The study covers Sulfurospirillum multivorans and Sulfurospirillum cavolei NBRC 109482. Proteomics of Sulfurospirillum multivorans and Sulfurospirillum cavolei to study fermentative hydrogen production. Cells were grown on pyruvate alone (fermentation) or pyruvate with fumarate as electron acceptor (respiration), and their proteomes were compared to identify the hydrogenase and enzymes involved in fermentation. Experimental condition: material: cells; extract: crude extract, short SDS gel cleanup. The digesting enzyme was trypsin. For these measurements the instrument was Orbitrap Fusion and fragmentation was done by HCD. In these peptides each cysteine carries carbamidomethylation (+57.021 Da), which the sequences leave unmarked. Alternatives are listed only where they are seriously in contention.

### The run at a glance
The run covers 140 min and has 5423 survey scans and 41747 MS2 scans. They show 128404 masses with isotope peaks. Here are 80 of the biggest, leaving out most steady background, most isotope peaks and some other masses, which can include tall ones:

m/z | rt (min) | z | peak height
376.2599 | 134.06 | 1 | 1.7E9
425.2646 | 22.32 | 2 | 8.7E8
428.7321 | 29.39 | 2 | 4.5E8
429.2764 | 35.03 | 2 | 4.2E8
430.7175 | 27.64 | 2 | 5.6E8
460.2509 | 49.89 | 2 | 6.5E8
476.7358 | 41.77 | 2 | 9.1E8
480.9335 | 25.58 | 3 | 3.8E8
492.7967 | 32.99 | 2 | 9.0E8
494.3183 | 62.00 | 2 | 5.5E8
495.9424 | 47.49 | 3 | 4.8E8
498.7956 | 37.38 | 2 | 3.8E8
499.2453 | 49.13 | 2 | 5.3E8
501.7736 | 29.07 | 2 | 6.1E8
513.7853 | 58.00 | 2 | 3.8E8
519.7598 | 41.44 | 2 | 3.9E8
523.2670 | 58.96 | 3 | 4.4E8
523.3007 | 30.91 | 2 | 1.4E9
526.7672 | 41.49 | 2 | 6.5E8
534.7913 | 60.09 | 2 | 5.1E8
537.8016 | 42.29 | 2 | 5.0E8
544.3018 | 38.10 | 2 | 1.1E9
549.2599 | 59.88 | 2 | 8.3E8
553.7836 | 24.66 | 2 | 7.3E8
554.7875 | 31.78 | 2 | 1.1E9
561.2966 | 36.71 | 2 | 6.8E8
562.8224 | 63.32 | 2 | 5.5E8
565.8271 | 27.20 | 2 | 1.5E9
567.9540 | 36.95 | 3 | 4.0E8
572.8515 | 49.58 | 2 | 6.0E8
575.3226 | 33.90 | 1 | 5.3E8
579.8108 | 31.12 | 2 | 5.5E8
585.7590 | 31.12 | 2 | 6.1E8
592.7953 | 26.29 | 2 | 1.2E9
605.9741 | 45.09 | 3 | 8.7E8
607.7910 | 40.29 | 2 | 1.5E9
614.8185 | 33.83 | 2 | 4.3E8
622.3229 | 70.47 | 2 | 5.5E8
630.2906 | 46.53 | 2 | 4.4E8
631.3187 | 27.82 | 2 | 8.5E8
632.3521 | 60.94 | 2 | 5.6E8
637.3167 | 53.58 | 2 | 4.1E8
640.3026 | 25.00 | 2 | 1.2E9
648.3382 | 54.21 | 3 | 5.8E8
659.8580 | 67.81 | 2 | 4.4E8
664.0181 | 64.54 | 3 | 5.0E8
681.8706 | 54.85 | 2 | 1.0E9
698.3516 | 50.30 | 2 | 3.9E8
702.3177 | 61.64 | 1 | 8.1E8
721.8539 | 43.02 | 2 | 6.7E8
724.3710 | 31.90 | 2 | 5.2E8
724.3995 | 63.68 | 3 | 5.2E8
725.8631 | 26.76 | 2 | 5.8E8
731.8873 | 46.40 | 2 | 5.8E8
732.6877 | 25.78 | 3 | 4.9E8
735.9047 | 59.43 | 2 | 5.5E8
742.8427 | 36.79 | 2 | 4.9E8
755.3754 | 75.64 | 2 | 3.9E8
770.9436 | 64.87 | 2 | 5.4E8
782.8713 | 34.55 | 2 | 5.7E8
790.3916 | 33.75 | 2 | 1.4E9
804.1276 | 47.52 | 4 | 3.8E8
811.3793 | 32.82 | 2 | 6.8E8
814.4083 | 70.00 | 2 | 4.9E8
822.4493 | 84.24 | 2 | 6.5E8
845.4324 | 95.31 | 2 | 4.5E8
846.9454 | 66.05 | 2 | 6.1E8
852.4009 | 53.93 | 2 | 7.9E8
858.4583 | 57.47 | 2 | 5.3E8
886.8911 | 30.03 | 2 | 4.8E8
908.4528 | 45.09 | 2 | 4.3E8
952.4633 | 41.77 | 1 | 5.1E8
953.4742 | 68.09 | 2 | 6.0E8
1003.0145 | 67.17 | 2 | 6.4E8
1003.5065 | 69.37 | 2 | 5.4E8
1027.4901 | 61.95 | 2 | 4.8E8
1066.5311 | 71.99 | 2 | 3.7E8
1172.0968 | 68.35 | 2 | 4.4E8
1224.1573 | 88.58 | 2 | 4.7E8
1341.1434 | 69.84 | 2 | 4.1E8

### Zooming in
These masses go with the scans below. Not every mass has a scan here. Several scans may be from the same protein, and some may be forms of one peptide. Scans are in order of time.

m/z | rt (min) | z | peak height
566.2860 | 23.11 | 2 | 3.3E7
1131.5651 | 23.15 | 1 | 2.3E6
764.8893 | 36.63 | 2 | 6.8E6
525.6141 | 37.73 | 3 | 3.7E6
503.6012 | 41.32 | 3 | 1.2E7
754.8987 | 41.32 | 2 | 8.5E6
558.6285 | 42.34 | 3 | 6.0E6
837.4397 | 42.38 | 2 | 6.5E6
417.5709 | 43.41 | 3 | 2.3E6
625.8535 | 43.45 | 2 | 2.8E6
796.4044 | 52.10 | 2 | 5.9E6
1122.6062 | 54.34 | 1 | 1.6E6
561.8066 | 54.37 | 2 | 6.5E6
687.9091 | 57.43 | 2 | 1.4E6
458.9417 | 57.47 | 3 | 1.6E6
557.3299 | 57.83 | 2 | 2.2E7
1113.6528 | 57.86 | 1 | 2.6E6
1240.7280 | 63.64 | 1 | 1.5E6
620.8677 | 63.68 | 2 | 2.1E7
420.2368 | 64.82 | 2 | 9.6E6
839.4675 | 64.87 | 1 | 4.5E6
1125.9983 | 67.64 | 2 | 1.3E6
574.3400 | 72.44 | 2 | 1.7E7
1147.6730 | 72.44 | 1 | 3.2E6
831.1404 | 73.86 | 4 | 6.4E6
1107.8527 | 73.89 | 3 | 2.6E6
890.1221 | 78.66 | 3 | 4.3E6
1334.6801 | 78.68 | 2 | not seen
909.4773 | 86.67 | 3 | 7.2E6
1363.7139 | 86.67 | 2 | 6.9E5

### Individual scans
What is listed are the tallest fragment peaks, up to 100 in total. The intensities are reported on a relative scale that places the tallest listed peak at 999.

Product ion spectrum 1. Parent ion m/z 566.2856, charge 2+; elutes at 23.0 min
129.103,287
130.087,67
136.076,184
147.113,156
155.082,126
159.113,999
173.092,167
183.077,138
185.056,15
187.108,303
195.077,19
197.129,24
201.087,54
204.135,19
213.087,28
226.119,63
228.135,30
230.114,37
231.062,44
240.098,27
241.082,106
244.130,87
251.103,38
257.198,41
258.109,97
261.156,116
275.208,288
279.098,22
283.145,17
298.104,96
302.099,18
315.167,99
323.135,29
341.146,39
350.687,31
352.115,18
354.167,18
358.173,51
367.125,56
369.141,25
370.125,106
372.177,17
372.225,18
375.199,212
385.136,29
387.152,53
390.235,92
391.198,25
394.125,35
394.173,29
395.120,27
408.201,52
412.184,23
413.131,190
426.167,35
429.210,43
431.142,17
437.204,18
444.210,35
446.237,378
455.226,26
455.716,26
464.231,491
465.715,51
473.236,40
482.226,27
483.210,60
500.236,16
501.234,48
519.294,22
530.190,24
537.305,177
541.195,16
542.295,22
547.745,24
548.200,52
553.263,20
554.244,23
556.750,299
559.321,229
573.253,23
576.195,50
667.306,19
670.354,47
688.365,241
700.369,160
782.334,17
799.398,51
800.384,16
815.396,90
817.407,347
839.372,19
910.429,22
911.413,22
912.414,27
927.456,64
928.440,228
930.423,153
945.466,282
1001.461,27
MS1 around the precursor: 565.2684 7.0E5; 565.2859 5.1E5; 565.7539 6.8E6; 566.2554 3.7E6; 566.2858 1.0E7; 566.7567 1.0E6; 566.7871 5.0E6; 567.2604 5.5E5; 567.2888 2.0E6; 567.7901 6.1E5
Match: SVQEELANNK (prob. 99%)
Source protein: DUF945 domain-containing protein (SMUL_0595, A0AA86AJI4)
Explained peaks:
- 129.103: y(1)-H2O
- 130.087: y(1)-NH3
- 147.113: y(1)
- 159.113: a(2)
- 187.108: b(2)
- 228.135: int(VQ)
- 230.114: int(QE-CO)
- 240.098: int(QE-H2O)
- 244.130: y(2)-NH3
- 258.109: int(QE)
- 261.156: y(2)
- 315.167: b(3)
- 354.167: int(EEL-H2O)
- 358.173: y(3)-NH3
- 369.141: int(QEE-H2O)
- 372.177: int(EEL)
- 375.199: y(3)
- 387.152: int(QEE)
- 429.210: y(4)-NH3
- 444.210: b(4)
- 446.237: y(4)
- 464.231: y(8)-H2O++
- 473.236: y(8)++
- 500.236: int(QEEL)
- 542.295: y(5)-NH3
- 559.321: y(5)
- 573.253: b(5)
- 670.354: y(6)-H2O
- 688.365: y(6)
- 799.398: y(7)-H2O
- 800.384: y(7)-NH3
- 817.407: y(7)
- 927.456: y(8)-H2O
- 928.440: y(8)-NH3
- 945.466: y(8)

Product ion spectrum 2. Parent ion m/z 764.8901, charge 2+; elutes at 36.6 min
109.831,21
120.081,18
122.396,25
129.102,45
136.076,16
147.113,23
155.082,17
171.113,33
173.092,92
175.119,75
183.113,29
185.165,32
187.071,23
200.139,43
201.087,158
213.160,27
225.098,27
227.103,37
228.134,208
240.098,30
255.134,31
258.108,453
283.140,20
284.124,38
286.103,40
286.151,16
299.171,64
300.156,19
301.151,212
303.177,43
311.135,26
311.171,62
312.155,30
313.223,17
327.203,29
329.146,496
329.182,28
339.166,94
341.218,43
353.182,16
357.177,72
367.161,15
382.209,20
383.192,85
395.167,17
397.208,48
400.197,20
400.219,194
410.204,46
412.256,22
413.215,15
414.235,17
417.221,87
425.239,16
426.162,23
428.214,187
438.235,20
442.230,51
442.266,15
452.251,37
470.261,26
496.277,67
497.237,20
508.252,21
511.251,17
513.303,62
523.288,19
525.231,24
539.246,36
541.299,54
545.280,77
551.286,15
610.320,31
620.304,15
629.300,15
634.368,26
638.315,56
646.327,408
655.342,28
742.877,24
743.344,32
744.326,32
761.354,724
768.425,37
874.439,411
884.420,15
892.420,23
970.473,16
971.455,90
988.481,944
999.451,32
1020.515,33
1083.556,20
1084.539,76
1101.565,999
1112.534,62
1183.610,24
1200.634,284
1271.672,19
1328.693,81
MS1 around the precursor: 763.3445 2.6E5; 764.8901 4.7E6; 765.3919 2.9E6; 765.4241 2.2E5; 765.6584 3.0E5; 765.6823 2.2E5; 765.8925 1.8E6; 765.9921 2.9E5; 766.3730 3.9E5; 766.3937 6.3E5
Match: AEGAVLNIDTQNQR (prob. 99%)
Source protein: DUF945 domain-containing protein (SMUL_0595, A0AA86AJI4)
Explained peaks:
- 171.113: int(AV)
- 173.092: a(2)
- 175.119: y(1)
- 185.165: int(VL-CO)
- 187.071: int(EG)
- 200.139: int(LN-CO)
- 201.087: b(2)
- 213.160: int(VL)
- 228.134: int(LN)
- 240.098: b(3)-H2O
- 258.108: b(3)
- 286.151: y(2)-NH3
- 301.151: a(4)
- 303.177: y(2)
- 311.135: b(4)-H2O
- 327.203: int(VLN)
- 329.146: b(4)
- 341.218: int(LNI)
- 357.177: int(EGAV)
- 400.197: y(3)-NH3
- 400.219: a(5)
- 410.204: b(5)-H2O
- 417.221: y(3)
- 428.214: b(5)
- 513.303: a(6)
- 523.288: b(6)-H2O
- 541.299: b(6)
- 545.280: y(4)
- 551.286: y(9)++
- 629.300: y(5)-NH3
- 638.315: b(7)-NH3
- 646.327: y(5)
- 655.342: b(7)
- 743.344: y(6)-H2O
- 744.326: y(6)-NH3
- 761.354: y(6)
- 768.425: b(8)
- 874.439: y(7)
- 970.473: y(8)-H2O
- 971.455: y(8)-NH3
- 988.481: y(8)
- 1083.556: y(9)-H2O
- 1084.539: y(9)-NH3
- 1101.565: y(9)
- 1183.610: y(10)-NH3
- 1200.634: y(10)
- 1271.672: y(11)
- 1328.693: y(12)
Probable co-eluting peptide: GAEHIKEGMEALSR (2+), giving b(4) 395.167, b(5) 508.252, y(8) 892.420, y(9) 1020.515

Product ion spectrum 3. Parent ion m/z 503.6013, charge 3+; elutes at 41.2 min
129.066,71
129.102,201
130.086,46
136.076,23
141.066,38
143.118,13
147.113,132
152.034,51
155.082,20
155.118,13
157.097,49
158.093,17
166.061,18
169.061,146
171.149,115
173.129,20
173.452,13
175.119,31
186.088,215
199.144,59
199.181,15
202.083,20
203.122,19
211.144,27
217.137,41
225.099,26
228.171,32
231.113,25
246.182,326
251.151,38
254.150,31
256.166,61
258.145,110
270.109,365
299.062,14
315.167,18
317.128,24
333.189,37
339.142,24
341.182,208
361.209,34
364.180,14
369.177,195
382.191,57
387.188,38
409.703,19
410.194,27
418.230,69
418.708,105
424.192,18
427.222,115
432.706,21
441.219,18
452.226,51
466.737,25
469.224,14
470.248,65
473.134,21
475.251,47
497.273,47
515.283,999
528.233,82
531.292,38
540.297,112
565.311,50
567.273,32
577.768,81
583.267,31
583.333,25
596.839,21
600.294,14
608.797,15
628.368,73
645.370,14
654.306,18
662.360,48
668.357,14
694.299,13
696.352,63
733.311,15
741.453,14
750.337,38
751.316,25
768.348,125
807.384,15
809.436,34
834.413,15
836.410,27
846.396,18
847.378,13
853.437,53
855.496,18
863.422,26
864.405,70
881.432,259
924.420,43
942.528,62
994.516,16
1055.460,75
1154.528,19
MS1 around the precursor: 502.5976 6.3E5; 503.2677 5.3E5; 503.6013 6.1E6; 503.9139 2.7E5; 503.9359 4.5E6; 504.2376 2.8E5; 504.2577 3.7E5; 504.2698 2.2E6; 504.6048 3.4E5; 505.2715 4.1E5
Match: GQMIHSNLLPGDVK (prob. 99%)
Source protein: DUF945 domain-containing protein (SMUL_0595, A0AA86AJI4)
Explained peaks:
- 129.102: y(1)-H2O
- 130.086: y(1)-NH3
- 147.113: y(1)
- 155.082: int(PG)
- 158.093: a(2)
- 169.061: b(2)-NH3
- 186.088: b(2)
- 202.083: int(SN)
- 211.144: int(LP)
- 225.099: int(HS)
- 228.171: y(2)-H2O
- 246.182: y(2)
- 251.151: int(IH)
- 258.145: y(5)++
- 270.109: int(PGD)
- 315.167: int(SNL)
- 317.128: b(3)
- 339.142: int(HSN)
- 361.209: y(3)
- 369.177: int(PGDV)
- 382.191: int(MIH)
- 418.230: y(4)
- 432.706: b(8)-NH3++
- 441.219: b(8)++
- 452.226: int(IHSN)
- 469.224: int(MIHS)
- 497.273: y(5)-H2O
- 515.283: y(5)
- 531.292: y(10)-H2O++
- 540.297: y(10)++
- 567.273: b(5)
- 596.839: y(11)++
- 628.368: y(6)
- 654.306: b(6)
- 662.360: y(12)++
- 741.453: y(7)
- 750.337: b(7)-H2O
- 751.316: b(7)-NH3
- 768.348: b(7)
- 853.437: a(8)
- 855.496: y(8)
- 863.422: b(8)-H2O
- 864.405: b(8)-NH3
- 881.432: b(8)
- 942.528: y(9)
- 994.516: b(9)

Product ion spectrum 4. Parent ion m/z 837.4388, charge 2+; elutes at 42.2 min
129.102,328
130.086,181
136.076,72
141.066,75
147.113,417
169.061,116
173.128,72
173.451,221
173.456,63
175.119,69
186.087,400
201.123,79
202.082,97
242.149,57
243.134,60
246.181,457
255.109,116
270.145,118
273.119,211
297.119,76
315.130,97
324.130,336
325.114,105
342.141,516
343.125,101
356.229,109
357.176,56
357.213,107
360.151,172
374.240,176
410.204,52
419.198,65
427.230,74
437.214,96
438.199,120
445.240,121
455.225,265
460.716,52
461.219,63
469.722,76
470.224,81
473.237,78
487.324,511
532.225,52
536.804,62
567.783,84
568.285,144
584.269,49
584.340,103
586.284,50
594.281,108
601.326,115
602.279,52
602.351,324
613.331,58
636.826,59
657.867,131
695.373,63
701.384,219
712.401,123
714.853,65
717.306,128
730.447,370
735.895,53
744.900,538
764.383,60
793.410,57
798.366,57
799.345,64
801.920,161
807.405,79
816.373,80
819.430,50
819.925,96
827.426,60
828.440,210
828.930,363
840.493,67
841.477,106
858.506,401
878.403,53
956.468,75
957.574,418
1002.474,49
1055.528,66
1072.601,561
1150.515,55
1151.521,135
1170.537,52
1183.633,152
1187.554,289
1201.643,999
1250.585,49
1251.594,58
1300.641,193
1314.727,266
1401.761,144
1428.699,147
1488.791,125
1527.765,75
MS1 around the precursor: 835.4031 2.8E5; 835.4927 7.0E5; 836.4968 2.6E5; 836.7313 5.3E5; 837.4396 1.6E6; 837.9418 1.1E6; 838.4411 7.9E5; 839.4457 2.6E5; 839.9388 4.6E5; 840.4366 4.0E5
Match: ANSSIEDVQKDLQVK (prob. 99%)
Source protein: DUF945 domain-containing protein (SMUL_0595, A0AA86AJI4)
Explained peaks:
- 129.102: y(1)-H2O
- 130.086: y(1)-NH3
- 147.113: y(1)
- 169.061: b(2)-NH3
- 173.128: int(SI-CO)
- 186.087: b(2)
- 201.123: int(SI)
- 202.082: int(NS)
- 242.149: int(LQ)
- 243.134: int(IE)
- 246.181: y(2)
- 255.109: b(3)-H2O
- 273.119: b(3)
- 342.141: b(4)-H2O
- 343.125: b(4)-NH3
- 356.229: y(3)-H2O
- 357.176: int(DLQ)
- 357.213: y(3)-NH3
- 360.151: b(4)
- 374.240: y(3)
- 445.240: a(5)
- 455.225: b(5)-H2O
- 473.237: b(5)
- 487.324: y(4)
- 536.804: y(9)++
- 584.269: b(6)-H2O
- 584.340: y(5)-H2O
- 594.281: b(11)++
- 601.326: y(10)++
- 602.279: b(6)
- 602.351: y(5)
- 657.867: y(11)++
- 701.384: y(12)++
- 714.853: b(13)++
- 717.306: b(7)
- 730.447: y(6)
- 735.895: y(13)-H2O++
- 744.900: y(13)++
- 764.383: b(14)++
- 793.410: y(14)-NH3++
- 798.366: b(8)-H2O
- 799.345: b(8)-NH3
- 801.920: y(14)++
- 816.373: b(8)
- 828.440: precursor-H2O++
- 828.930: precursor-NH3++
- 840.493: y(7)-H2O
- 841.477: y(7)-NH3
- 858.506: y(7)
- 957.574: y(8)
- 1072.601: y(9)
- 1170.537: b(11)-NH3
- 1183.633: y(10)-H2O
- 1187.554: b(11)
- 1201.643: y(10)
- 1300.641: b(12)
- 1314.727: y(11)
- 1401.761: y(12)
- 1428.699: b(13)
- 1488.791: y(13)
- 1527.765: b(14)

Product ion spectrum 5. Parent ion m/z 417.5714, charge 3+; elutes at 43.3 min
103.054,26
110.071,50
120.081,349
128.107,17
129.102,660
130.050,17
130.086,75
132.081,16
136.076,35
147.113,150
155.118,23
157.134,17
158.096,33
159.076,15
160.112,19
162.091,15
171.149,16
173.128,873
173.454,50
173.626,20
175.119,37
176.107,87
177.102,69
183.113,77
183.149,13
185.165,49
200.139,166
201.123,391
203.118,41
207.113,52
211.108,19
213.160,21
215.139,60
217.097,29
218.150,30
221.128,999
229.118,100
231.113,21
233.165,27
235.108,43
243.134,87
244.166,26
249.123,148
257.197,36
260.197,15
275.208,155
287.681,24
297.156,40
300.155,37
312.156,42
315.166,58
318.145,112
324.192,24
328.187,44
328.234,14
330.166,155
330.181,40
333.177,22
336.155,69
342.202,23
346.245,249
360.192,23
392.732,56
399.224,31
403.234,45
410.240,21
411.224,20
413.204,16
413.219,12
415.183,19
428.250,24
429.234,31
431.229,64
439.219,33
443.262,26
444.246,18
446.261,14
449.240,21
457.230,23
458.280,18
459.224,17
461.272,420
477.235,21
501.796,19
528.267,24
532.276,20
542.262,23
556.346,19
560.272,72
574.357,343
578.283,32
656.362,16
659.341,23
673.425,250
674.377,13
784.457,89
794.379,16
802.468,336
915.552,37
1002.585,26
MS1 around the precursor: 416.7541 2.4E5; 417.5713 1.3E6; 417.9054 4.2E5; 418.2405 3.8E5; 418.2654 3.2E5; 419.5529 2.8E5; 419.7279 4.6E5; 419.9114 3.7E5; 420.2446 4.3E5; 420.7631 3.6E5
Match: TFSLEVIDAKK (prob. 99%)
Source protein: DUF945 domain-containing protein (SMUL_0595, A0AA86AJI4)
Explained peaks:
- 120.081: imm F
- 129.102: y(1)-H2O
- 130.086: y(1)-NH3
- 147.113: y(1)
- 173.128: int(SL-CO)
- 173.626: y(3)++
- 183.113: int(SL-H2O)
- 185.165: int(VI-CO)
- 200.139: int(AK)
- 201.123: int(SL)
- 207.113: int(FS-CO)
- 211.108: int(EV-H2O)
- 213.160: int(VI)
- 215.139: int(LE-CO)
- 217.097: int(FS-H2O)
- 221.128: a(2)
- 229.118: int(EV)
- 231.113: b(2)-H2O
- 235.108: int(FS)
- 243.134: int(LE)
- 249.123: b(2)
- 257.197: y(2)-H2O
- 275.208: y(2)
- 287.681: y(5)++
- 300.155: int(IDA)
- 312.156: int(SLE-H2O)
- 315.166: int(DAK)
- 318.145: b(3)-H2O
- 324.192: int(LEV-H2O)
- 328.187: int(VID)
- 328.234: y(3)-H2O
- 330.166: int(SLE)
- 336.155: b(3)
- 342.202: int(LEV)
- 346.245: y(3)
- 392.732: y(7)-H2O++
- 399.224: int(VIDA)
- 428.250: int(IDAK)
- 429.234: int(SLEV)
- 431.229: b(4)-H2O
- 443.262: y(4)-H2O
- 444.246: y(4)-NH3
- 449.240: b(4)
- 457.230: int(EVID)
- 458.280: y(8)++
- 461.272: y(4)
- 477.235: int(FSLE)
- 501.796: y(9)++
- 556.346: y(5)-H2O
- 560.272: b(5)-H2O
- 574.357: y(5)
- 578.283: b(5)
- 659.341: b(6)-H2O
- 673.425: y(6)
- 784.457: y(7)-H2O
- 802.468: y(7)
- 915.552: y(8)
- 1002.585: y(9)

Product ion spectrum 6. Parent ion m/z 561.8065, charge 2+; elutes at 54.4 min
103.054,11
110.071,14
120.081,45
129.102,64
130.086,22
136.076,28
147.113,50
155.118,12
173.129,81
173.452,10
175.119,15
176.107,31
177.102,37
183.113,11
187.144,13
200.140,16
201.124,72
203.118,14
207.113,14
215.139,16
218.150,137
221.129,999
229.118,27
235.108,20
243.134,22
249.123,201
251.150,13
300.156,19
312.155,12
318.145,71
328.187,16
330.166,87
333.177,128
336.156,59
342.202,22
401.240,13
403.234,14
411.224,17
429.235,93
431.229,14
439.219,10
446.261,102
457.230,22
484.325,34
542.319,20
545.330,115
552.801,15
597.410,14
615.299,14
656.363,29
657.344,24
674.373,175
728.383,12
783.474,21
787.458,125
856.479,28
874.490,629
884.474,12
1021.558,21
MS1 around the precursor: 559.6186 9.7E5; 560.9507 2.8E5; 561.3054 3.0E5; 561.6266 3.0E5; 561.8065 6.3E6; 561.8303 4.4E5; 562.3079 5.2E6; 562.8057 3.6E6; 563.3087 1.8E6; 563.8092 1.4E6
Compared with scan 5, this peptide measures about 128.09 Da lighter. Shared peaks include that scan's b(2), b(3) and y(1). Shifted by that mass: that scan's y(3) to 218.150 (y(2) here), y(4) to 333.177 (y(3) here), y(5) to 446.261 (y(4) here), y(6) to 545.330 (y(5) here), y(7) to 674.373 (y(6) here).
Match: TFSLEVIDAK (prob. 99%)
Source protein: DUF945 domain-containing protein (SMUL_0595, A0AA86AJI4)
Explained peaks:
- 120.081: imm F
- 129.102: y(1)-H2O
- 130.086: y(1)-NH3
- 147.113: y(1)
- 200.140: y(2)-H2O
- 201.124: y(2)-NH3
- 207.113: int(FS-CO)
- 215.139: int(LE-CO)
- 218.150: y(2)
- 221.129: a(2)
- 229.118: int(EV)
- 235.108: int(FS)
- 243.134: int(LE)
- 249.123: b(2)
- 300.156: int(IDA)
- 312.155: int(SLE-H2O)
- 318.145: b(3)-H2O
- 328.187: int(VID)
- 330.166: int(SLE)
- 333.177: y(3)
- 336.156: b(3)
- 342.202: int(LEV)
- 429.235: y(4)-NH3
- 431.229: b(4)-H2O
- 446.261: y(4)
- 457.230: int(EVID)
- 545.330: y(5)
- 552.801: precursor-H2O++
- 656.363: y(6)-H2O
- 657.344: y(6)-NH3
- 674.373: y(6)
- 787.458: y(7)
- 856.479: y(8)-H2O
- 874.490: y(8)
- 1021.558: y(9)

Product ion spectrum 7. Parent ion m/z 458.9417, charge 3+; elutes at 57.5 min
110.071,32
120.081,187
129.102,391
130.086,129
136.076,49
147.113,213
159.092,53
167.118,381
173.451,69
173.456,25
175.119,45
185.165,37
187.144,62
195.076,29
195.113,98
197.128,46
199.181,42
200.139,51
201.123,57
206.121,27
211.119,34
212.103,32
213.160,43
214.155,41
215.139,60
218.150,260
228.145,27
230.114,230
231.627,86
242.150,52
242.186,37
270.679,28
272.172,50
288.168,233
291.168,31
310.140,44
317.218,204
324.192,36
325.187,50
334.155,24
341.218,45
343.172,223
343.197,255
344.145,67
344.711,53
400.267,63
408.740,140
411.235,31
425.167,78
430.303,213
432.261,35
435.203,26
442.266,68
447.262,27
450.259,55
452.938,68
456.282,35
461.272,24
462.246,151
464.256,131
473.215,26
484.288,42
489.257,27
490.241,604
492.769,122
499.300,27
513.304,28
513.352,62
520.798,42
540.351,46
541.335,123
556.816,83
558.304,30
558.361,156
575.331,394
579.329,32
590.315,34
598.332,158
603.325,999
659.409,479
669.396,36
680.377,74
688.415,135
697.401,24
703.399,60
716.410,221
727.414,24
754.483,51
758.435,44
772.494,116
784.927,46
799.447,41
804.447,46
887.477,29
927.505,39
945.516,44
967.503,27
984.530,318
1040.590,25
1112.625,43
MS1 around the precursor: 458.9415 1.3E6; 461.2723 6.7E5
Match: ARDFLLTQLVAK (prob. 99%)
Source protein: DUF945 domain-containing protein (SMUL_0595, A0AA86AJI4)
Explained peaks:
- 120.081: imm F
- 129.102: y(1)-H2O
- 130.086: y(1)-NH3
- 147.113: y(1)
- 185.165: int(LV-CO)
- 187.144: int(LT-CO)
- 197.128: int(LT-H2O)
- 200.139: y(2)-H2O
- 201.123: y(2)-NH3
- 211.119: b(2)-NH3
- 212.103: int(TQ-H2O)
- 213.160: int(LV)
- 214.155: int(QL-CO)
- 215.139: int(LT)
- 218.150: y(2)
- 228.145: b(2)
- 230.114: int(TQ)
- 242.150: int(QL)
- 317.218: y(3)
- 325.187: int(LTQ-H2O)
- 341.218: int(QLV)
- 343.172: b(3)
- 343.197: int(LTQ)
- 430.303: y(4)
- 442.266: int(TQLV)
- 452.938: precursor-H2O+++
- 456.282: int(LLTQ)
- 462.246: a(4)
- 464.256: b(8)-H2O++
- 473.215: b(4)-NH3
- 490.241: b(4)
- 520.798: b(9)-H2O++
- 541.335: y(5)-NH3
- 558.361: y(5)
- 575.331: a(5)
- 603.325: b(5)
- 659.409: y(6)
- 688.415: a(6)
- 716.410: b(6)
- 754.483: y(7)-H2O
- 772.494: y(7)
- 799.447: b(7)-H2O
- 927.505: b(8)-H2O
- 945.516: b(8)
- 1040.590: b(9)-H2O
Probable co-eluting peptide: LRVDNVTFWVK (3+), giving y(3) 432.261, b(4) 484.288, y(4) 579.329, b(5) 598.332, y(5) 680.377, b(6) 697.401

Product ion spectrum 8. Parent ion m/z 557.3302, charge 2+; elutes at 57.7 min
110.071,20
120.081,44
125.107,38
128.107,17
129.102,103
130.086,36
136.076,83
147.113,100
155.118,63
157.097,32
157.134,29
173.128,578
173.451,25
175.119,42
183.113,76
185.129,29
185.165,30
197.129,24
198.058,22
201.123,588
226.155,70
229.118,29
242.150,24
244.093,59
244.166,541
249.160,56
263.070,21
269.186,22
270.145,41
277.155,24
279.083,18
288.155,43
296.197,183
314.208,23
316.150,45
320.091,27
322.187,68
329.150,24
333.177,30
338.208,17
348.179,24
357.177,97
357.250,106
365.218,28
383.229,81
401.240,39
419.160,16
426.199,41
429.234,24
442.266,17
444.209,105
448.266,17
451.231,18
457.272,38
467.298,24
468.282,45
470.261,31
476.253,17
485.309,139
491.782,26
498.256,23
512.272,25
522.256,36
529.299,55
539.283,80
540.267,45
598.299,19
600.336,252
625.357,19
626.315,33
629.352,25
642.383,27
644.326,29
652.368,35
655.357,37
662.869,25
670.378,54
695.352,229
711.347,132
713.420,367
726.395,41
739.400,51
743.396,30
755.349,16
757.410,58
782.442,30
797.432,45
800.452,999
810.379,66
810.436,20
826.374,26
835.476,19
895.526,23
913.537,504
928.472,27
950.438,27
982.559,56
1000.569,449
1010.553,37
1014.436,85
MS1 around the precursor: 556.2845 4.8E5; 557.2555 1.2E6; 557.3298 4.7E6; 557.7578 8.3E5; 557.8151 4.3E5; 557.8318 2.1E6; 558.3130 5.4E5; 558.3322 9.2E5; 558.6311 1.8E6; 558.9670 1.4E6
Match: LSLSLDQLPK (prob. 99%)
Source protein: DUF945 domain-containing protein (SMUL_0595, A0AA86AJI4)
Explained peaks:
- 129.102: y(1)-H2O
- 130.086: y(1)-NH3
- 147.113: y(1)
- 173.128: a(2)
- 183.113: b(2)-H2O
- 201.123: b(2)
- 226.155: y(2)-H2O
- 229.118: int(LD)
- 242.150: int(QL)
- 244.093: int(DQ)
- 244.166: y(2)
- 270.145: int(SLS-H2O)
- 288.155: int(SLS)
- 296.197: b(3)-H2O
- 314.208: b(3)
- 316.150: int(SLD)
- 357.177: int(LDQ)
- 357.250: y(3)
- 383.229: b(4)-H2O
- 401.240: b(4)
- 429.234: int(LSLD)
- 444.209: int(SLDQ)
- 448.266: y(8)-H2O++
- 457.272: y(8)++
- 467.298: y(4)-H2O
- 468.282: y(4)-NH3
- 470.261: int(LDQL)
- 485.309: y(4)
- 491.782: y(9)-H2O++
- 600.336: y(5)
- 629.352: b(6)
- 713.420: y(6)
- 739.400: b(7)-H2O
- 757.410: b(7)
- 782.442: y(7)-H2O
- 800.452: y(7)
- 895.526: y(8)-H2O
- 913.537: y(8)
- 982.559: y(9)-H2O
- 1000.569: y(9)

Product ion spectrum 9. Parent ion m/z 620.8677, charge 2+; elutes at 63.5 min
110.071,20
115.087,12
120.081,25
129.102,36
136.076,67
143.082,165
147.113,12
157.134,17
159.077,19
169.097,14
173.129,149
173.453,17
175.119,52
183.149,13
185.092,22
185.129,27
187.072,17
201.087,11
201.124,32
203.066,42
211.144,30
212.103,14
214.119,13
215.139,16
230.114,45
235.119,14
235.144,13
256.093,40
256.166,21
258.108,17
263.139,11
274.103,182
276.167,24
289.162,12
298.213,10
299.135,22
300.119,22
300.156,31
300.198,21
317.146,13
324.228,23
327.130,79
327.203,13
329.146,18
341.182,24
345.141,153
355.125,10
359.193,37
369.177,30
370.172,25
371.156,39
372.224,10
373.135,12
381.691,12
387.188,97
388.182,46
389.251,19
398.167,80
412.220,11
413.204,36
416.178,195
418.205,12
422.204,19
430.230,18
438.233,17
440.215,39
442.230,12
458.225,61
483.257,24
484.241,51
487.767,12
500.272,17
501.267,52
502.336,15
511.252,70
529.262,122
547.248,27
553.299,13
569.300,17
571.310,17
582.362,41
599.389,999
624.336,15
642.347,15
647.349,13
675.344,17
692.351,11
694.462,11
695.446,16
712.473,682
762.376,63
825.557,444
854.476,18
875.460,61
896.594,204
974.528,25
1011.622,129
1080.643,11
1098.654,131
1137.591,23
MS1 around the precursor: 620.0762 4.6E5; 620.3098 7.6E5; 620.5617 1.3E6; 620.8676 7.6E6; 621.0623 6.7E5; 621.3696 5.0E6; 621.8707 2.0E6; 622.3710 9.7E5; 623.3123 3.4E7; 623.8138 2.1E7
Match: AASDAIIPLLTR (prob. 99%)
Source protein: DUF945 domain-containing protein (SMUL_0595, A0AA86AJI4)
Explained peaks:
- 115.087: a(2)
- 143.082: b(2)
- 157.134: int(AI-CO)
- 159.077: int(AS)
- 175.119: y(1)
- 183.149: int(IP-CO)
- 185.129: int(AI)
- 187.072: int(DA)
- 203.066: int(SD)
- 211.144: int(IP)
- 212.103: b(3)-H2O
- 215.139: int(LT)
- 230.114: b(3)
- 256.093: int(ASD-H2O)
- 274.103: int(ASD)
- 276.167: y(2)
- 298.213: int(AII)
- 300.156: int(DAI)
- 317.146: a(4)
- 324.228: int(IIP)
- 327.130: b(4)-H2O
- 345.141: b(4)
- 372.224: y(3)-NH3
- 387.188: int(SDAI)
- 388.182: a(5)
- 389.251: y(3)
- 398.167: b(5)-H2O
- 416.178: b(5)
- 501.267: a(6)
- 502.336: y(4)
- 511.252: b(6)-H2O
- 529.262: b(6)
- 582.362: y(5)-NH3
- 599.389: y(5)
- 624.336: b(7)-H2O
- 642.347: b(7)
- 694.462: y(6)-H2O
- 695.446: y(6)-NH3
- 712.473: y(6)
- 825.557: y(7)
- 896.594: y(8)
- 1011.622: y(9)
- 1080.643: y(10)-H2O
- 1098.654: y(10)

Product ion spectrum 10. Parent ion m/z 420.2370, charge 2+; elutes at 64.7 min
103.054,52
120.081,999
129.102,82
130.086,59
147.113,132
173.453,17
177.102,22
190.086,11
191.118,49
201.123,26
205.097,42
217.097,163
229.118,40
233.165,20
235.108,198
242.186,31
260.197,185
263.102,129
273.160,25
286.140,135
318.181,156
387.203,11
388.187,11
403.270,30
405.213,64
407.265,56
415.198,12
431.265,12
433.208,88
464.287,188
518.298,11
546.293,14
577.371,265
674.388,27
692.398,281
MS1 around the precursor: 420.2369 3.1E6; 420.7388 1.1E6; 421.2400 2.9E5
Match: FDLGFLK (prob. 99%)
Source protein: DUF945 domain-containing protein (SMUL_0595, A0AA86AJI4)
Explained peaks:
- 120.081: imm F
- 129.102: y(1)-H2O
- 130.086: y(1)-NH3
- 147.113: y(1)
- 177.102: int(GF-CO)
- 201.123: int(DL-CO)
- 205.097: int(GF)
- 229.118: int(DL)
- 235.108: a(2)
- 242.186: y(2)-H2O
- 260.197: y(2)
- 263.102: b(2)
- 286.140: int(DLG)
- 318.181: int(LGF)
- 405.213: a(4)
- 407.265: y(3)
- 415.198: b(4)-H2O
- 431.265: int(LGFL)
- 433.208: b(4)
- 464.287: y(4)
- 577.371: y(5)
- 674.388: y(6)-H2O
- 692.398: y(6)

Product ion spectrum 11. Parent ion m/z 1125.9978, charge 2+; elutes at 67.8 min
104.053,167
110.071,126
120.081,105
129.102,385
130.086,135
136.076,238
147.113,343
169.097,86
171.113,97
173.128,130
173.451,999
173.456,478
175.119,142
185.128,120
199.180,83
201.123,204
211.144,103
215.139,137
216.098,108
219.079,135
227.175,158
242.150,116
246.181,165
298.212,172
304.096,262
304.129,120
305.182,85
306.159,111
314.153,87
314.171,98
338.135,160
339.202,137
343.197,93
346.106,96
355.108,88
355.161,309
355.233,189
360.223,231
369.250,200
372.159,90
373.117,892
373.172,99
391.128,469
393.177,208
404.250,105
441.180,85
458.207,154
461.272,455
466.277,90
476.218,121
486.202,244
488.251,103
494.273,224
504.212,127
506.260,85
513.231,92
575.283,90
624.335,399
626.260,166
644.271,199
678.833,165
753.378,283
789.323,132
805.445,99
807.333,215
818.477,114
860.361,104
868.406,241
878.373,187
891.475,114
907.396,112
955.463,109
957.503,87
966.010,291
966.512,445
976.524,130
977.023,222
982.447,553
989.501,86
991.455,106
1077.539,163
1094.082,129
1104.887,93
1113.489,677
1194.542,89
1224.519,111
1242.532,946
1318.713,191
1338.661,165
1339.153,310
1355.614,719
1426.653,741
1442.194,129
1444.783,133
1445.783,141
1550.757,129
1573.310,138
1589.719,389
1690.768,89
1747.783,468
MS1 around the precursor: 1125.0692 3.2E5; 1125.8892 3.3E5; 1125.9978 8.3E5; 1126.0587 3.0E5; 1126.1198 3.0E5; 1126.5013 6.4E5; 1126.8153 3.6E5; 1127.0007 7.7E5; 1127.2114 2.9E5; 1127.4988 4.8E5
Match: GDMSIGTYALEMNDEYTNVK (prob. 99%)
Source protein: DUF945 domain-containing protein (SMUL_0595, A0AA86AJI4)
Explained peaks:
- 104.053: imm M
- 129.102: y(1)-H2O
- 130.086: y(1)-NH3
- 136.076: imm Y
- 147.113: y(1)
- 171.113: int(IG)
- 173.128: int(SI-CO)
- 185.128: int(AL)
- 201.123: int(SI)
- 216.098: int(TN)
- 219.079: int(MS)
- 246.181: y(2)
- 304.096: b(3)
- 314.171: int(ALE)
- 343.197: y(3)-NH3
- 360.223: y(3)
- 373.117: b(4)-H2O
- 391.128: b(4)
- 393.177: int(GTYA)
- 461.272: y(4)
- 476.218: a(5)
- 486.202: b(5)-H2O
- 504.212: b(5)
- 624.335: y(5)
- 644.271: b(7)-H2O
- 753.378: y(6)
- 807.333: b(8)-H2O
- 868.406: y(7)
- 878.373: b(9)-H2O
- 982.447: y(8)
- 991.455: b(10)-H2O
- 1113.489: y(9)
- 1224.519: y(10)-H2O
- 1242.532: y(10)
- 1355.614: y(11)
- 1426.653: y(12)
- 1589.719: y(13)
- 1690.768: y(14)
- 1747.783: y(15)

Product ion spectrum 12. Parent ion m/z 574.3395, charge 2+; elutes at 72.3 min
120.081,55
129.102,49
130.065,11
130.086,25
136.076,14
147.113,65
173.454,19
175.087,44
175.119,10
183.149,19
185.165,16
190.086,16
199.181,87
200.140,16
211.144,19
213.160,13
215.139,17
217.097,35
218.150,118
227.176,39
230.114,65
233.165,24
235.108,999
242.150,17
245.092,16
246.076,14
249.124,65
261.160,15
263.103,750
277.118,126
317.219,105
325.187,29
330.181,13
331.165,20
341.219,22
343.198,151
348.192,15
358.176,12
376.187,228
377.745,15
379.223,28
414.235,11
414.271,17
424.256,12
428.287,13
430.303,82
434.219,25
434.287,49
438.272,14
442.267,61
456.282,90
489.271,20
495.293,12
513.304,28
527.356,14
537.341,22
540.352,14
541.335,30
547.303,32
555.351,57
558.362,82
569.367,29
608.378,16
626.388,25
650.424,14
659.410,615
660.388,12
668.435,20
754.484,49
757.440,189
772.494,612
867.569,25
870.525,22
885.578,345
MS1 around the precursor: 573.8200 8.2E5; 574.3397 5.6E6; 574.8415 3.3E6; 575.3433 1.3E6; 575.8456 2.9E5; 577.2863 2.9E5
Against scan 7, this peptide measures about 227.14 Da lighter. The peaks in common include scan 7's y(1), y(2), y(3), y(4), y(5), y(6) and y(7). Shifted by that mass: scan 7's b(4) to 263.103 (b(2) here), b(5) to 376.187 (b(3) here), b(6) to 489.271 (b(4) here).
Match: DFLLTQLVAK (prob. 99%)
Source protein: DUF945 domain-containing protein (SMUL_0595, A0AA86AJI4)
Explained peaks:
- 120.081: imm F
- 129.102: y(1)-H2O
- 130.086: y(1)-NH3
- 147.113: y(1)
- 185.165: int(LV-CO)
- 199.181: int(LL-CO)
- 200.140: y(2)-H2O
- 213.160: int(LV)
- 215.139: int(LT)
- 218.150: y(2)
- 227.176: int(LL)
- 230.114: int(TQ)
- 233.165: int(FL-CO)
- 235.108: a(2)
- 242.150: int(QL)
- 245.092: b(2)-H2O
- 261.160: int(FL)
- 263.103: b(2)
- 317.219: y(3)
- 325.187: int(LTQ-H2O)
- 341.219: int(QLV)
- 343.198: int(LTQ)
- 348.192: a(3)
- 358.176: b(3)-H2O
- 376.187: b(3)
- 377.745: y(7)-H2O++
- 430.303: y(4)
- 434.287: y(8)-H2O++
- 442.267: int(TQLV)
- 456.282: int(LLTQ)
- 489.271: b(4)
- 541.335: y(5)-NH3
- 558.362: y(5)
- 659.410: y(6)
- 754.484: y(7)-H2O
- 772.494: y(7)
- 867.569: y(8)-H2O
- 885.578: y(8)
Probable co-eluting peptide: FEIPLIGMAR (2+), giving y(1) 175.119, b(2) 277.118, y(4) 434.219, y(5) 547.303, y(6) 660.388, y(7) 757.440, y(8) 870.525

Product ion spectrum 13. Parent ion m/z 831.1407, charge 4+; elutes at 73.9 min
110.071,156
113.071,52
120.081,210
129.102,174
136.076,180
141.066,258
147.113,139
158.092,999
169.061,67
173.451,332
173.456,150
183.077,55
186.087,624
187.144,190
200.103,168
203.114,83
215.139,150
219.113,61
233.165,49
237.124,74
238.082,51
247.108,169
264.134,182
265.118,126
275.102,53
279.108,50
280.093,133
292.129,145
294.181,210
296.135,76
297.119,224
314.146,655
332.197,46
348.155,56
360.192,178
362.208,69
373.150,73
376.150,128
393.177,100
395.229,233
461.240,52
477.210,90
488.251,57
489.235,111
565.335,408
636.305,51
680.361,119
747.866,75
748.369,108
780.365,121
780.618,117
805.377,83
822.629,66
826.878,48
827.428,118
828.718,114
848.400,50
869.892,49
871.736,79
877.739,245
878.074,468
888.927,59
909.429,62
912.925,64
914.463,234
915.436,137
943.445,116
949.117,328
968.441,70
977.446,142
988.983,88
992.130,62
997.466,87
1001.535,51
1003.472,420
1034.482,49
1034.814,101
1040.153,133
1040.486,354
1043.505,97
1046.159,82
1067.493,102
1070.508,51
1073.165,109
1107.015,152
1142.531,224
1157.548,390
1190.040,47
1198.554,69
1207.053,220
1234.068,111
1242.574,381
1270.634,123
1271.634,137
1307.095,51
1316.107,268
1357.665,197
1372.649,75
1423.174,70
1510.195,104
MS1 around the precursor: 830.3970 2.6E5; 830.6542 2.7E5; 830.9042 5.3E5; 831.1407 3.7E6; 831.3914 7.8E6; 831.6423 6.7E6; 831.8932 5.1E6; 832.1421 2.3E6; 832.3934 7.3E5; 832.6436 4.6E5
Match: NAQYTLFAEAMKEESNHSINESFDGLTFK (prob. 99%)
Source protein: DUF945 domain-containing protein (SMUL_0595, A0AA86AJI4)
Explained peaks:
- 110.071: imm H
- 120.081: imm F
- 129.102: y(1)-H2O
- 136.076: imm Y
- 147.113: y(1)
- 158.092: a(2)
- 169.061: b(2)-NH3
- 186.087: b(2)
- 187.144: int(TL-CO)
- 200.103: int(AQ)
- 215.139: int(TL)
- 219.113: int(FA)
- 237.124: int(YT-CO)
- 247.108: int(YT-H2O)
- 264.134: int(QY-CO)
- 265.118: int(YT)
- 292.129: int(QY)
- 294.181: y(2)
- 296.135: b(3)-H2O
- 297.119: b(3)-NH3
- 314.146: b(3)
- 332.197: int(LFA)
- 348.155: int(FAE)
- 362.208: int(TLF)
- 393.177: int(QYT)
- 395.229: y(3)
- 461.240: int(LFAE)
- 477.210: b(4)
- 565.335: y(5)
- 680.361: y(6)
- 747.866: y(13)++
- 748.369: y(13)++ 13C
- 826.878: precursor-NH3++++
- 827.428: y(7)
- 828.718: y(22)+++
- 848.400: y(15)++
- 877.739: y(23)+++
- 878.074: y(23)+++ 13C
- 912.925: y(16)++
- 914.463: y(8)
- 915.436: y(24)+++
- 949.117: y(25)+++
- 968.441: y(17)-H2O++
- 977.446: y(17)++
- 1003.472: y(26)+++
- 1043.505: y(9)
- 1046.159: y(27)+++
- 1107.015: y(19)++
- 1142.531: y(20)++
- 1157.548: y(10)
- 1207.053: y(21)++
- 1234.068: y(22)-NH3++
- 1242.574: y(22)++
- 1270.634: y(11)
- 1271.634: y(11) 13C
- 1307.095: y(23)-H2O++
- 1316.107: y(23)++
- 1357.665: y(12)
- 1372.649: y(24)++
- 1423.174: y(25)++

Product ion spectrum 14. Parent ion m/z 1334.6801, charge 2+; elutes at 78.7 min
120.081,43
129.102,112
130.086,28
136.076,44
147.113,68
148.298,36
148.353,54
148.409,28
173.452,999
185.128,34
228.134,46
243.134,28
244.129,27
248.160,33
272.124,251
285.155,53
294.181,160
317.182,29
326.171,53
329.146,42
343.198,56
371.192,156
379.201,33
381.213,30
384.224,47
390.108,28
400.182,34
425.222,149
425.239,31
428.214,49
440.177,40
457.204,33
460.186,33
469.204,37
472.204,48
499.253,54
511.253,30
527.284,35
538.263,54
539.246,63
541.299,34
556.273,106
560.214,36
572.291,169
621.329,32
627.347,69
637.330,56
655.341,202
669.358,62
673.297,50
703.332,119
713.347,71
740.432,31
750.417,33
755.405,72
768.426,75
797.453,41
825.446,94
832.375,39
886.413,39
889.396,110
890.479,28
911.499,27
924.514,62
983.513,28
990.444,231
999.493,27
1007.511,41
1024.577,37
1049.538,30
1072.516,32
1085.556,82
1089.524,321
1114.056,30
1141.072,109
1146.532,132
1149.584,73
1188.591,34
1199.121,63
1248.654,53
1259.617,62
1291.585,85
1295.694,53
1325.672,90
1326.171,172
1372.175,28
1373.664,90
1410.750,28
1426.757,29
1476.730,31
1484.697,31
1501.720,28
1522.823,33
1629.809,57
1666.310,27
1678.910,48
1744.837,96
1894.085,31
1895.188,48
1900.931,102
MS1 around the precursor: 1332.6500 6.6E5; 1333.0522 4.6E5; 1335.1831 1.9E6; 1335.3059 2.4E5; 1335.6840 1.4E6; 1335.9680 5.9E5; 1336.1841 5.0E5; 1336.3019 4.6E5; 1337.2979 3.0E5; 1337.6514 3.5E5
Match: GDVVQGVLGVDKQNLGVTGEMFMFK (prob. 99%)
Source protein: DUF945 domain-containing protein (SMUL_0595, A0AA86AJI4)
Explained peaks:
- 120.081: imm F
- 129.102: y(1)-H2O
- 130.086: y(1)-NH3
- 147.113: y(1)
- 228.134: int(VQ)
- 244.129: a(3)
- 272.124: b(3)
- 285.155: int(VQG)
- 294.181: y(2)
- 343.198: a(4)
- 371.192: b(4)
- 384.224: int(VVQG)
- 425.222: y(3)
- 499.253: b(5)
- 538.263: b(6)-H2O
- 539.246: b(6)-NH3
- 556.273: b(6)
- 572.291: y(4)
- 627.347: a(7)
- 637.330: b(7)-H2O
- 655.341: b(7)
- 703.332: y(5)
- 740.432: a(8)
- 750.417: b(8)-H2O
- 768.426: b(8)
- 797.453: a(9)
- 825.446: b(9)
- 832.375: y(6)
- 889.396: y(7)
- 890.479: b(18)++
- 924.514: b(10)
- 983.513: b(20)++
- 990.444: y(8)
- 1007.511: y(18)++
- 1085.556: y(20)++
- 1114.056: b(22)-NH3++
- 1141.072: y(21)-NH3++
- 1146.532: y(10)
- 1149.584: y(21)++
- 1199.121: y(22)++
- 1248.654: y(23)++
- 1259.617: y(11)
- 1295.694: b(13)
- 1325.672: precursor-H2O++
- 1326.171: precursor-NH3++
- 1373.664: y(12)
- 1484.697: y(13)-NH3
- 1501.720: y(13)
- 1522.823: b(15)
- 1629.809: y(14)
- 1678.910: b(17)
- 1744.837: y(15)
- 1900.931: y(17)

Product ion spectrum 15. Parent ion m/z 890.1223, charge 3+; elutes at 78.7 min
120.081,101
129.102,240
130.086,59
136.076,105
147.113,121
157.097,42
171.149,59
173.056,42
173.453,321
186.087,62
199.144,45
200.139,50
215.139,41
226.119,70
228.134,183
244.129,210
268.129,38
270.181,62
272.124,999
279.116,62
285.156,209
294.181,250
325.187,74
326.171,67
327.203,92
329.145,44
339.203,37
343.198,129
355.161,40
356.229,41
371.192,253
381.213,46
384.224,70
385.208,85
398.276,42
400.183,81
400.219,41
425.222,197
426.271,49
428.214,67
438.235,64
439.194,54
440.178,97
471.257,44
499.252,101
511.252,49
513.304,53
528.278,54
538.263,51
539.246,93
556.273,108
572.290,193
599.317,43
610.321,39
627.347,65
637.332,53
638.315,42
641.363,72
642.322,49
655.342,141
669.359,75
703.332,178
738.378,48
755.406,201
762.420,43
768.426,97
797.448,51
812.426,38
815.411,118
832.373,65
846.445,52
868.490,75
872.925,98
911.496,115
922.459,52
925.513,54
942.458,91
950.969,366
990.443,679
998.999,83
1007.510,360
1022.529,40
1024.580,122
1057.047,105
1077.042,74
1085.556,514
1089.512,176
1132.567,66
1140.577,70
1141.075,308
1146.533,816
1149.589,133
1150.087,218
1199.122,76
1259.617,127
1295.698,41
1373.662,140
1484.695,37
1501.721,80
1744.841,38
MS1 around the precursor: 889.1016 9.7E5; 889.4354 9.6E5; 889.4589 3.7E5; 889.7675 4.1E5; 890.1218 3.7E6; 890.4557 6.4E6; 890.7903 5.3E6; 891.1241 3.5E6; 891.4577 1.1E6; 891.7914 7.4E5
Same neutral mass as scan 14, in a different charge state and at about the same time. The peaks in common include that scan's y(11), y(12), y(13), y(15), y(18)++, y(20)++, y(21)++ and y(22)++.
Match: GDVVQGVLGVDKQNLGVTGEMFMFK (prob. 99%)
Source protein: DUF945 domain-containing protein (SMUL_0595, A0AA86AJI4)
Explained peaks:
- 120.081: imm F
- 129.102: y(1)-H2O
- 130.086: y(1)-NH3
- 147.113: y(1)
- 157.097: int(GV)
- 171.149: int(VV-CO)
- 173.056: b(2)
- 186.087: int(QG)
- 199.144: int(VV)
- 200.139: int(VQ-CO)
- 228.134: int(VQ)
- 244.129: a(3)
- 270.181: int(GVL)
- 272.124: b(3)
- 279.116: int(MF)
- 285.156: int(VQG)
- 294.181: y(2)
- 327.203: int(VVQ)
- 343.198: a(4)
- 371.192: b(4)
- 384.224: int(VVQG)
- 385.208: int(LGVD)
- 400.219: int(GVDK)
- 425.222: y(3)
- 471.257: a(5)
- 499.252: b(5)
- 528.278: a(6)
- 538.263: b(6)-H2O
- 539.246: b(6)-NH3
- 556.273: b(6)
- 572.290: y(4)
- 627.347: a(7)
- 637.332: b(7)-H2O
- 638.315: b(7)-NH3
- 655.342: b(7)
- 703.332: y(5)
- 768.426: b(8)
- 815.411: y(14)++
- 832.373: y(6)
- 872.925: y(15)++
- 922.459: y(16)++
- 942.458: y(17)-NH3++
- 950.969: y(17)++
- 990.443: y(8)
- 998.999: y(18)-NH3++
- 1007.510: y(18)++
- 1057.047: y(19)++
- 1077.042: y(20)-NH3++
- 1085.556: y(20)++
- 1089.512: y(9)
- 1140.577: y(21)-H2O++
- 1141.075: y(21)-NH3++
- 1146.533: y(10)
- 1149.589: y(21)++
- 1150.087: y(21)++ 13C
- 1199.122: y(22)++
- 1259.617: y(11)
- 1295.698: b(13)
- 1373.662: y(12)
- 1484.695: y(13)-NH3
- 1501.721: y(13)
- 1744.841: y(15)

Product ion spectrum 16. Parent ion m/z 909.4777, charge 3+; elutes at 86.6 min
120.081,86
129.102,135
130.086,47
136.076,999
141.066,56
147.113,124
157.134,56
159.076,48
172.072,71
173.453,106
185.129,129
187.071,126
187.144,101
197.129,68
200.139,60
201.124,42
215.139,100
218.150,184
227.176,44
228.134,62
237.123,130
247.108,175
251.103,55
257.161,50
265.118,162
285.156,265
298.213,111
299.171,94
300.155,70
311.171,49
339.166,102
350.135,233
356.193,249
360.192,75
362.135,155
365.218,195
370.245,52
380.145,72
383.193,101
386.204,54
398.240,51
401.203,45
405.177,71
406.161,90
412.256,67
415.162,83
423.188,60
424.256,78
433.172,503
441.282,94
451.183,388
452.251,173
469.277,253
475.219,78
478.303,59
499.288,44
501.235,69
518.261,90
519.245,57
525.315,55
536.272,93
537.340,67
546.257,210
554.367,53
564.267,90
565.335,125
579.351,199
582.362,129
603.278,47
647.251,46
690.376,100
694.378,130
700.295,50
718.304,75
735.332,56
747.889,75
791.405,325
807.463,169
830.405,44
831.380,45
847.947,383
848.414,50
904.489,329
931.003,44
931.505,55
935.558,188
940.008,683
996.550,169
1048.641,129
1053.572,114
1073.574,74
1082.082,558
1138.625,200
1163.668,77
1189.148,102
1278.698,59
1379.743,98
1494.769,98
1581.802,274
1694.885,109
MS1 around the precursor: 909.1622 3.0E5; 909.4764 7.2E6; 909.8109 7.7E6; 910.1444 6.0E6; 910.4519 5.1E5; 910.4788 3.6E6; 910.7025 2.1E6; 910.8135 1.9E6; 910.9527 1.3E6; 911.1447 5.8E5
Match: ADYTLGNIALLSDTDDIKLDTLFAK (prob. 99%)
Source protein: DUF945 domain-containing protein (SMUL_0595, A0AA86AJI4)
Explained peaks:
- 120.081: imm F
- 129.102: y(1)-H2O
- 130.086: y(1)-NH3
- 136.076: imm Y
- 147.113: y(1)
- 157.134: int(IA-CO)
- 159.076: a(2)
- 172.072: int(GN)
- 185.129: int(IA)
- 187.071: b(2)
- 187.144: int(TL-CO)
- 197.129: int(TL-H2O)
- 200.139: y(2)-H2O
- 201.124: y(2)-NH3
- 215.139: int(TL)
- 218.150: y(2)
- 227.176: int(LL)
- 228.134: int(NI)
- 237.123: int(YT-CO)
- 247.108: int(YT-H2O)
- 265.118: int(YT)
- 285.156: int(LGN)
- 298.213: int(IAL)
- 299.171: int(NIA)
- 350.135: b(3)
- 356.193: int(GNIA)
- 362.135: int(DYT-H2O)
- 365.218: y(3)
- 380.145: int(DYT)
- 386.204: int(TLGN)
- 398.240: int(LGNI)
- 412.256: int(NIAL)
- 423.188: a(4)
- 433.172: b(4)-H2O
- 451.183: b(4)
- 478.303: y(4)
- 536.272: a(5)
- 546.257: b(5)-H2O
- 564.267: b(5)
- 579.351: y(5)
- 603.278: b(6)-H2O
- 690.376: y(12)++
- 694.378: y(6)
- 718.304: b(7)-NH3
- 735.332: b(7)
- 747.889: y(13)++
- 791.405: y(14)++
- 807.463: y(7)
- 830.405: b(8)-H2O
- 847.947: y(15)++
- 848.414: b(8)
- 904.489: y(16)++
- 931.003: y(17)-H2O++
- 931.505: y(17)-H2O++ 13C
- 935.558: y(8)
- 940.008: y(17)++
- 996.550: y(18)++
- 1048.641: y(9)
- 1053.572: y(19)++
- 1073.574: y(20)-NH3++
- 1082.082: y(20)++
- 1138.625: y(21)++
- 1163.668: y(10)
- 1189.148: y(22)++
- 1278.698: y(11)
- 1379.743: y(12)
- 1494.769: y(13)
- 1581.802: y(14)
- 1694.885: y(15)

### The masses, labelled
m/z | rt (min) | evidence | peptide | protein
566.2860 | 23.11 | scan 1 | SVQEELANNK | DUF945 domain-containing protein (A0AA86AJI4)
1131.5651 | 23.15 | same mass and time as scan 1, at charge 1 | SVQEELANNK | DUF945 domain-containing protein (A0AA86AJI4)
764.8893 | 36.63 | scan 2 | AEGAVLNIDTQNQR | DUF945 domain-containing protein (A0AA86AJI4)
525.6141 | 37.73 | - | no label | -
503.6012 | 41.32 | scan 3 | GQMIHSNLLPGDVK | DUF945 domain-containing protein (A0AA86AJI4)
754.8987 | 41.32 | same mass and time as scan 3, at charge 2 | GQMIHSNLLPGDVK | DUF945 domain-containing protein (A0AA86AJI4)
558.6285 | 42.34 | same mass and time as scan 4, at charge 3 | ANSSIEDVQKDLQVK | DUF945 domain-containing protein (A0AA86AJI4)
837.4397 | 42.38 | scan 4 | ANSSIEDVQKDLQVK | DUF945 domain-containing protein (A0AA86AJI4)
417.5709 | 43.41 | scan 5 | TFSLEVIDAKK | DUF945 domain-containing protein (A0AA86AJI4)
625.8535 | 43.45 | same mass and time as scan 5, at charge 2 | TFSLEVIDAKK | DUF945 domain-containing protein (A0AA86AJI4)
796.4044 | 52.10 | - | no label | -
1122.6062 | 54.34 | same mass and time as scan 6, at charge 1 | TFSLEVIDAK | DUF945 domain-containing protein (A0AA86AJI4)
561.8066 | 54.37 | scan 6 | TFSLEVIDAK | DUF945 domain-containing protein (A0AA86AJI4)
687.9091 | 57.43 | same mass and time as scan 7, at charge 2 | ARDFLLTQLVAK | DUF945 domain-containing protein (A0AA86AJI4)
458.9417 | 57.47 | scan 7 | ARDFLLTQLVAK | DUF945 domain-containing protein (A0AA86AJI4)
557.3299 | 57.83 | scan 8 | LSLSLDQLPK | DUF945 domain-containing protein (A0AA86AJI4)
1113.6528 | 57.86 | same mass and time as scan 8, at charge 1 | LSLSLDQLPK | DUF945 domain-containing protein (A0AA86AJI4)
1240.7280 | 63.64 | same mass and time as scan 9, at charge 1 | AASDAIIPLLTR | DUF945 domain-containing protein (A0AA86AJI4)
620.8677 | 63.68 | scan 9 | AASDAIIPLLTR | DUF945 domain-containing protein (A0AA86AJI4)
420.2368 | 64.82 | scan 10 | FDLGFLK | DUF945 domain-containing protein (A0AA86AJI4)
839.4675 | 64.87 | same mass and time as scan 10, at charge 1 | FDLGFLK | DUF945 domain-containing protein (A0AA86AJI4)
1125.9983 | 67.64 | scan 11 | GDMSIGTYALEMNDEYTNVK | DUF945 domain-containing protein (A0AA86AJI4)
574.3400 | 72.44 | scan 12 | DFLLTQLVAK | DUF945 domain-containing protein (A0AA86AJI4)
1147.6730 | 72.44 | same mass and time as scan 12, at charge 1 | DFLLTQLVAK | DUF945 domain-containing protein (A0AA86AJI4)
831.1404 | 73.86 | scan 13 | NAQYTLFAEAMKEESNHSINESFDGLTFK | DUF945 domain-containing protein (A0AA86AJI4)
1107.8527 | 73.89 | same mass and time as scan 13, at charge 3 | NAQYTLFAEAMKEESNHSINESFDGLTFK | DUF945 domain-containing protein (A0AA86AJI4)
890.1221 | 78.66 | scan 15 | GDVVQGVLGVDKQNLGVTGEMFMFK | DUF945 domain-containing protein (A0AA86AJI4)
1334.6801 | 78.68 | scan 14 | GDVVQGVLGVDKQNLGVTGEMFMFK | DUF945 domain-containing protein (A0AA86AJI4)
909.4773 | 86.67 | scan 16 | ADYTLGNIALLSDTDDIKLDTLFAK | DUF945 domain-containing protein (A0AA86AJI4)
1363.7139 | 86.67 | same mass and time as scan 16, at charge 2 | ADYTLGNIALLSDTDDIKLDTLFAK | DUF945 domain-containing protein (A0AA86AJI4)

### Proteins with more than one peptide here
- Scans 1, 2, 3, 4, 5, 6, 7, 8, 9, 10, 11, 12, 13, 14, 15 and 16: 15 peptides of DUF945 domain-containing protein (SMUL_0595, A0AA86AJI4). These scans cover residues 60-157, 186-199, 206-230 and 250-316 of its 464 residues.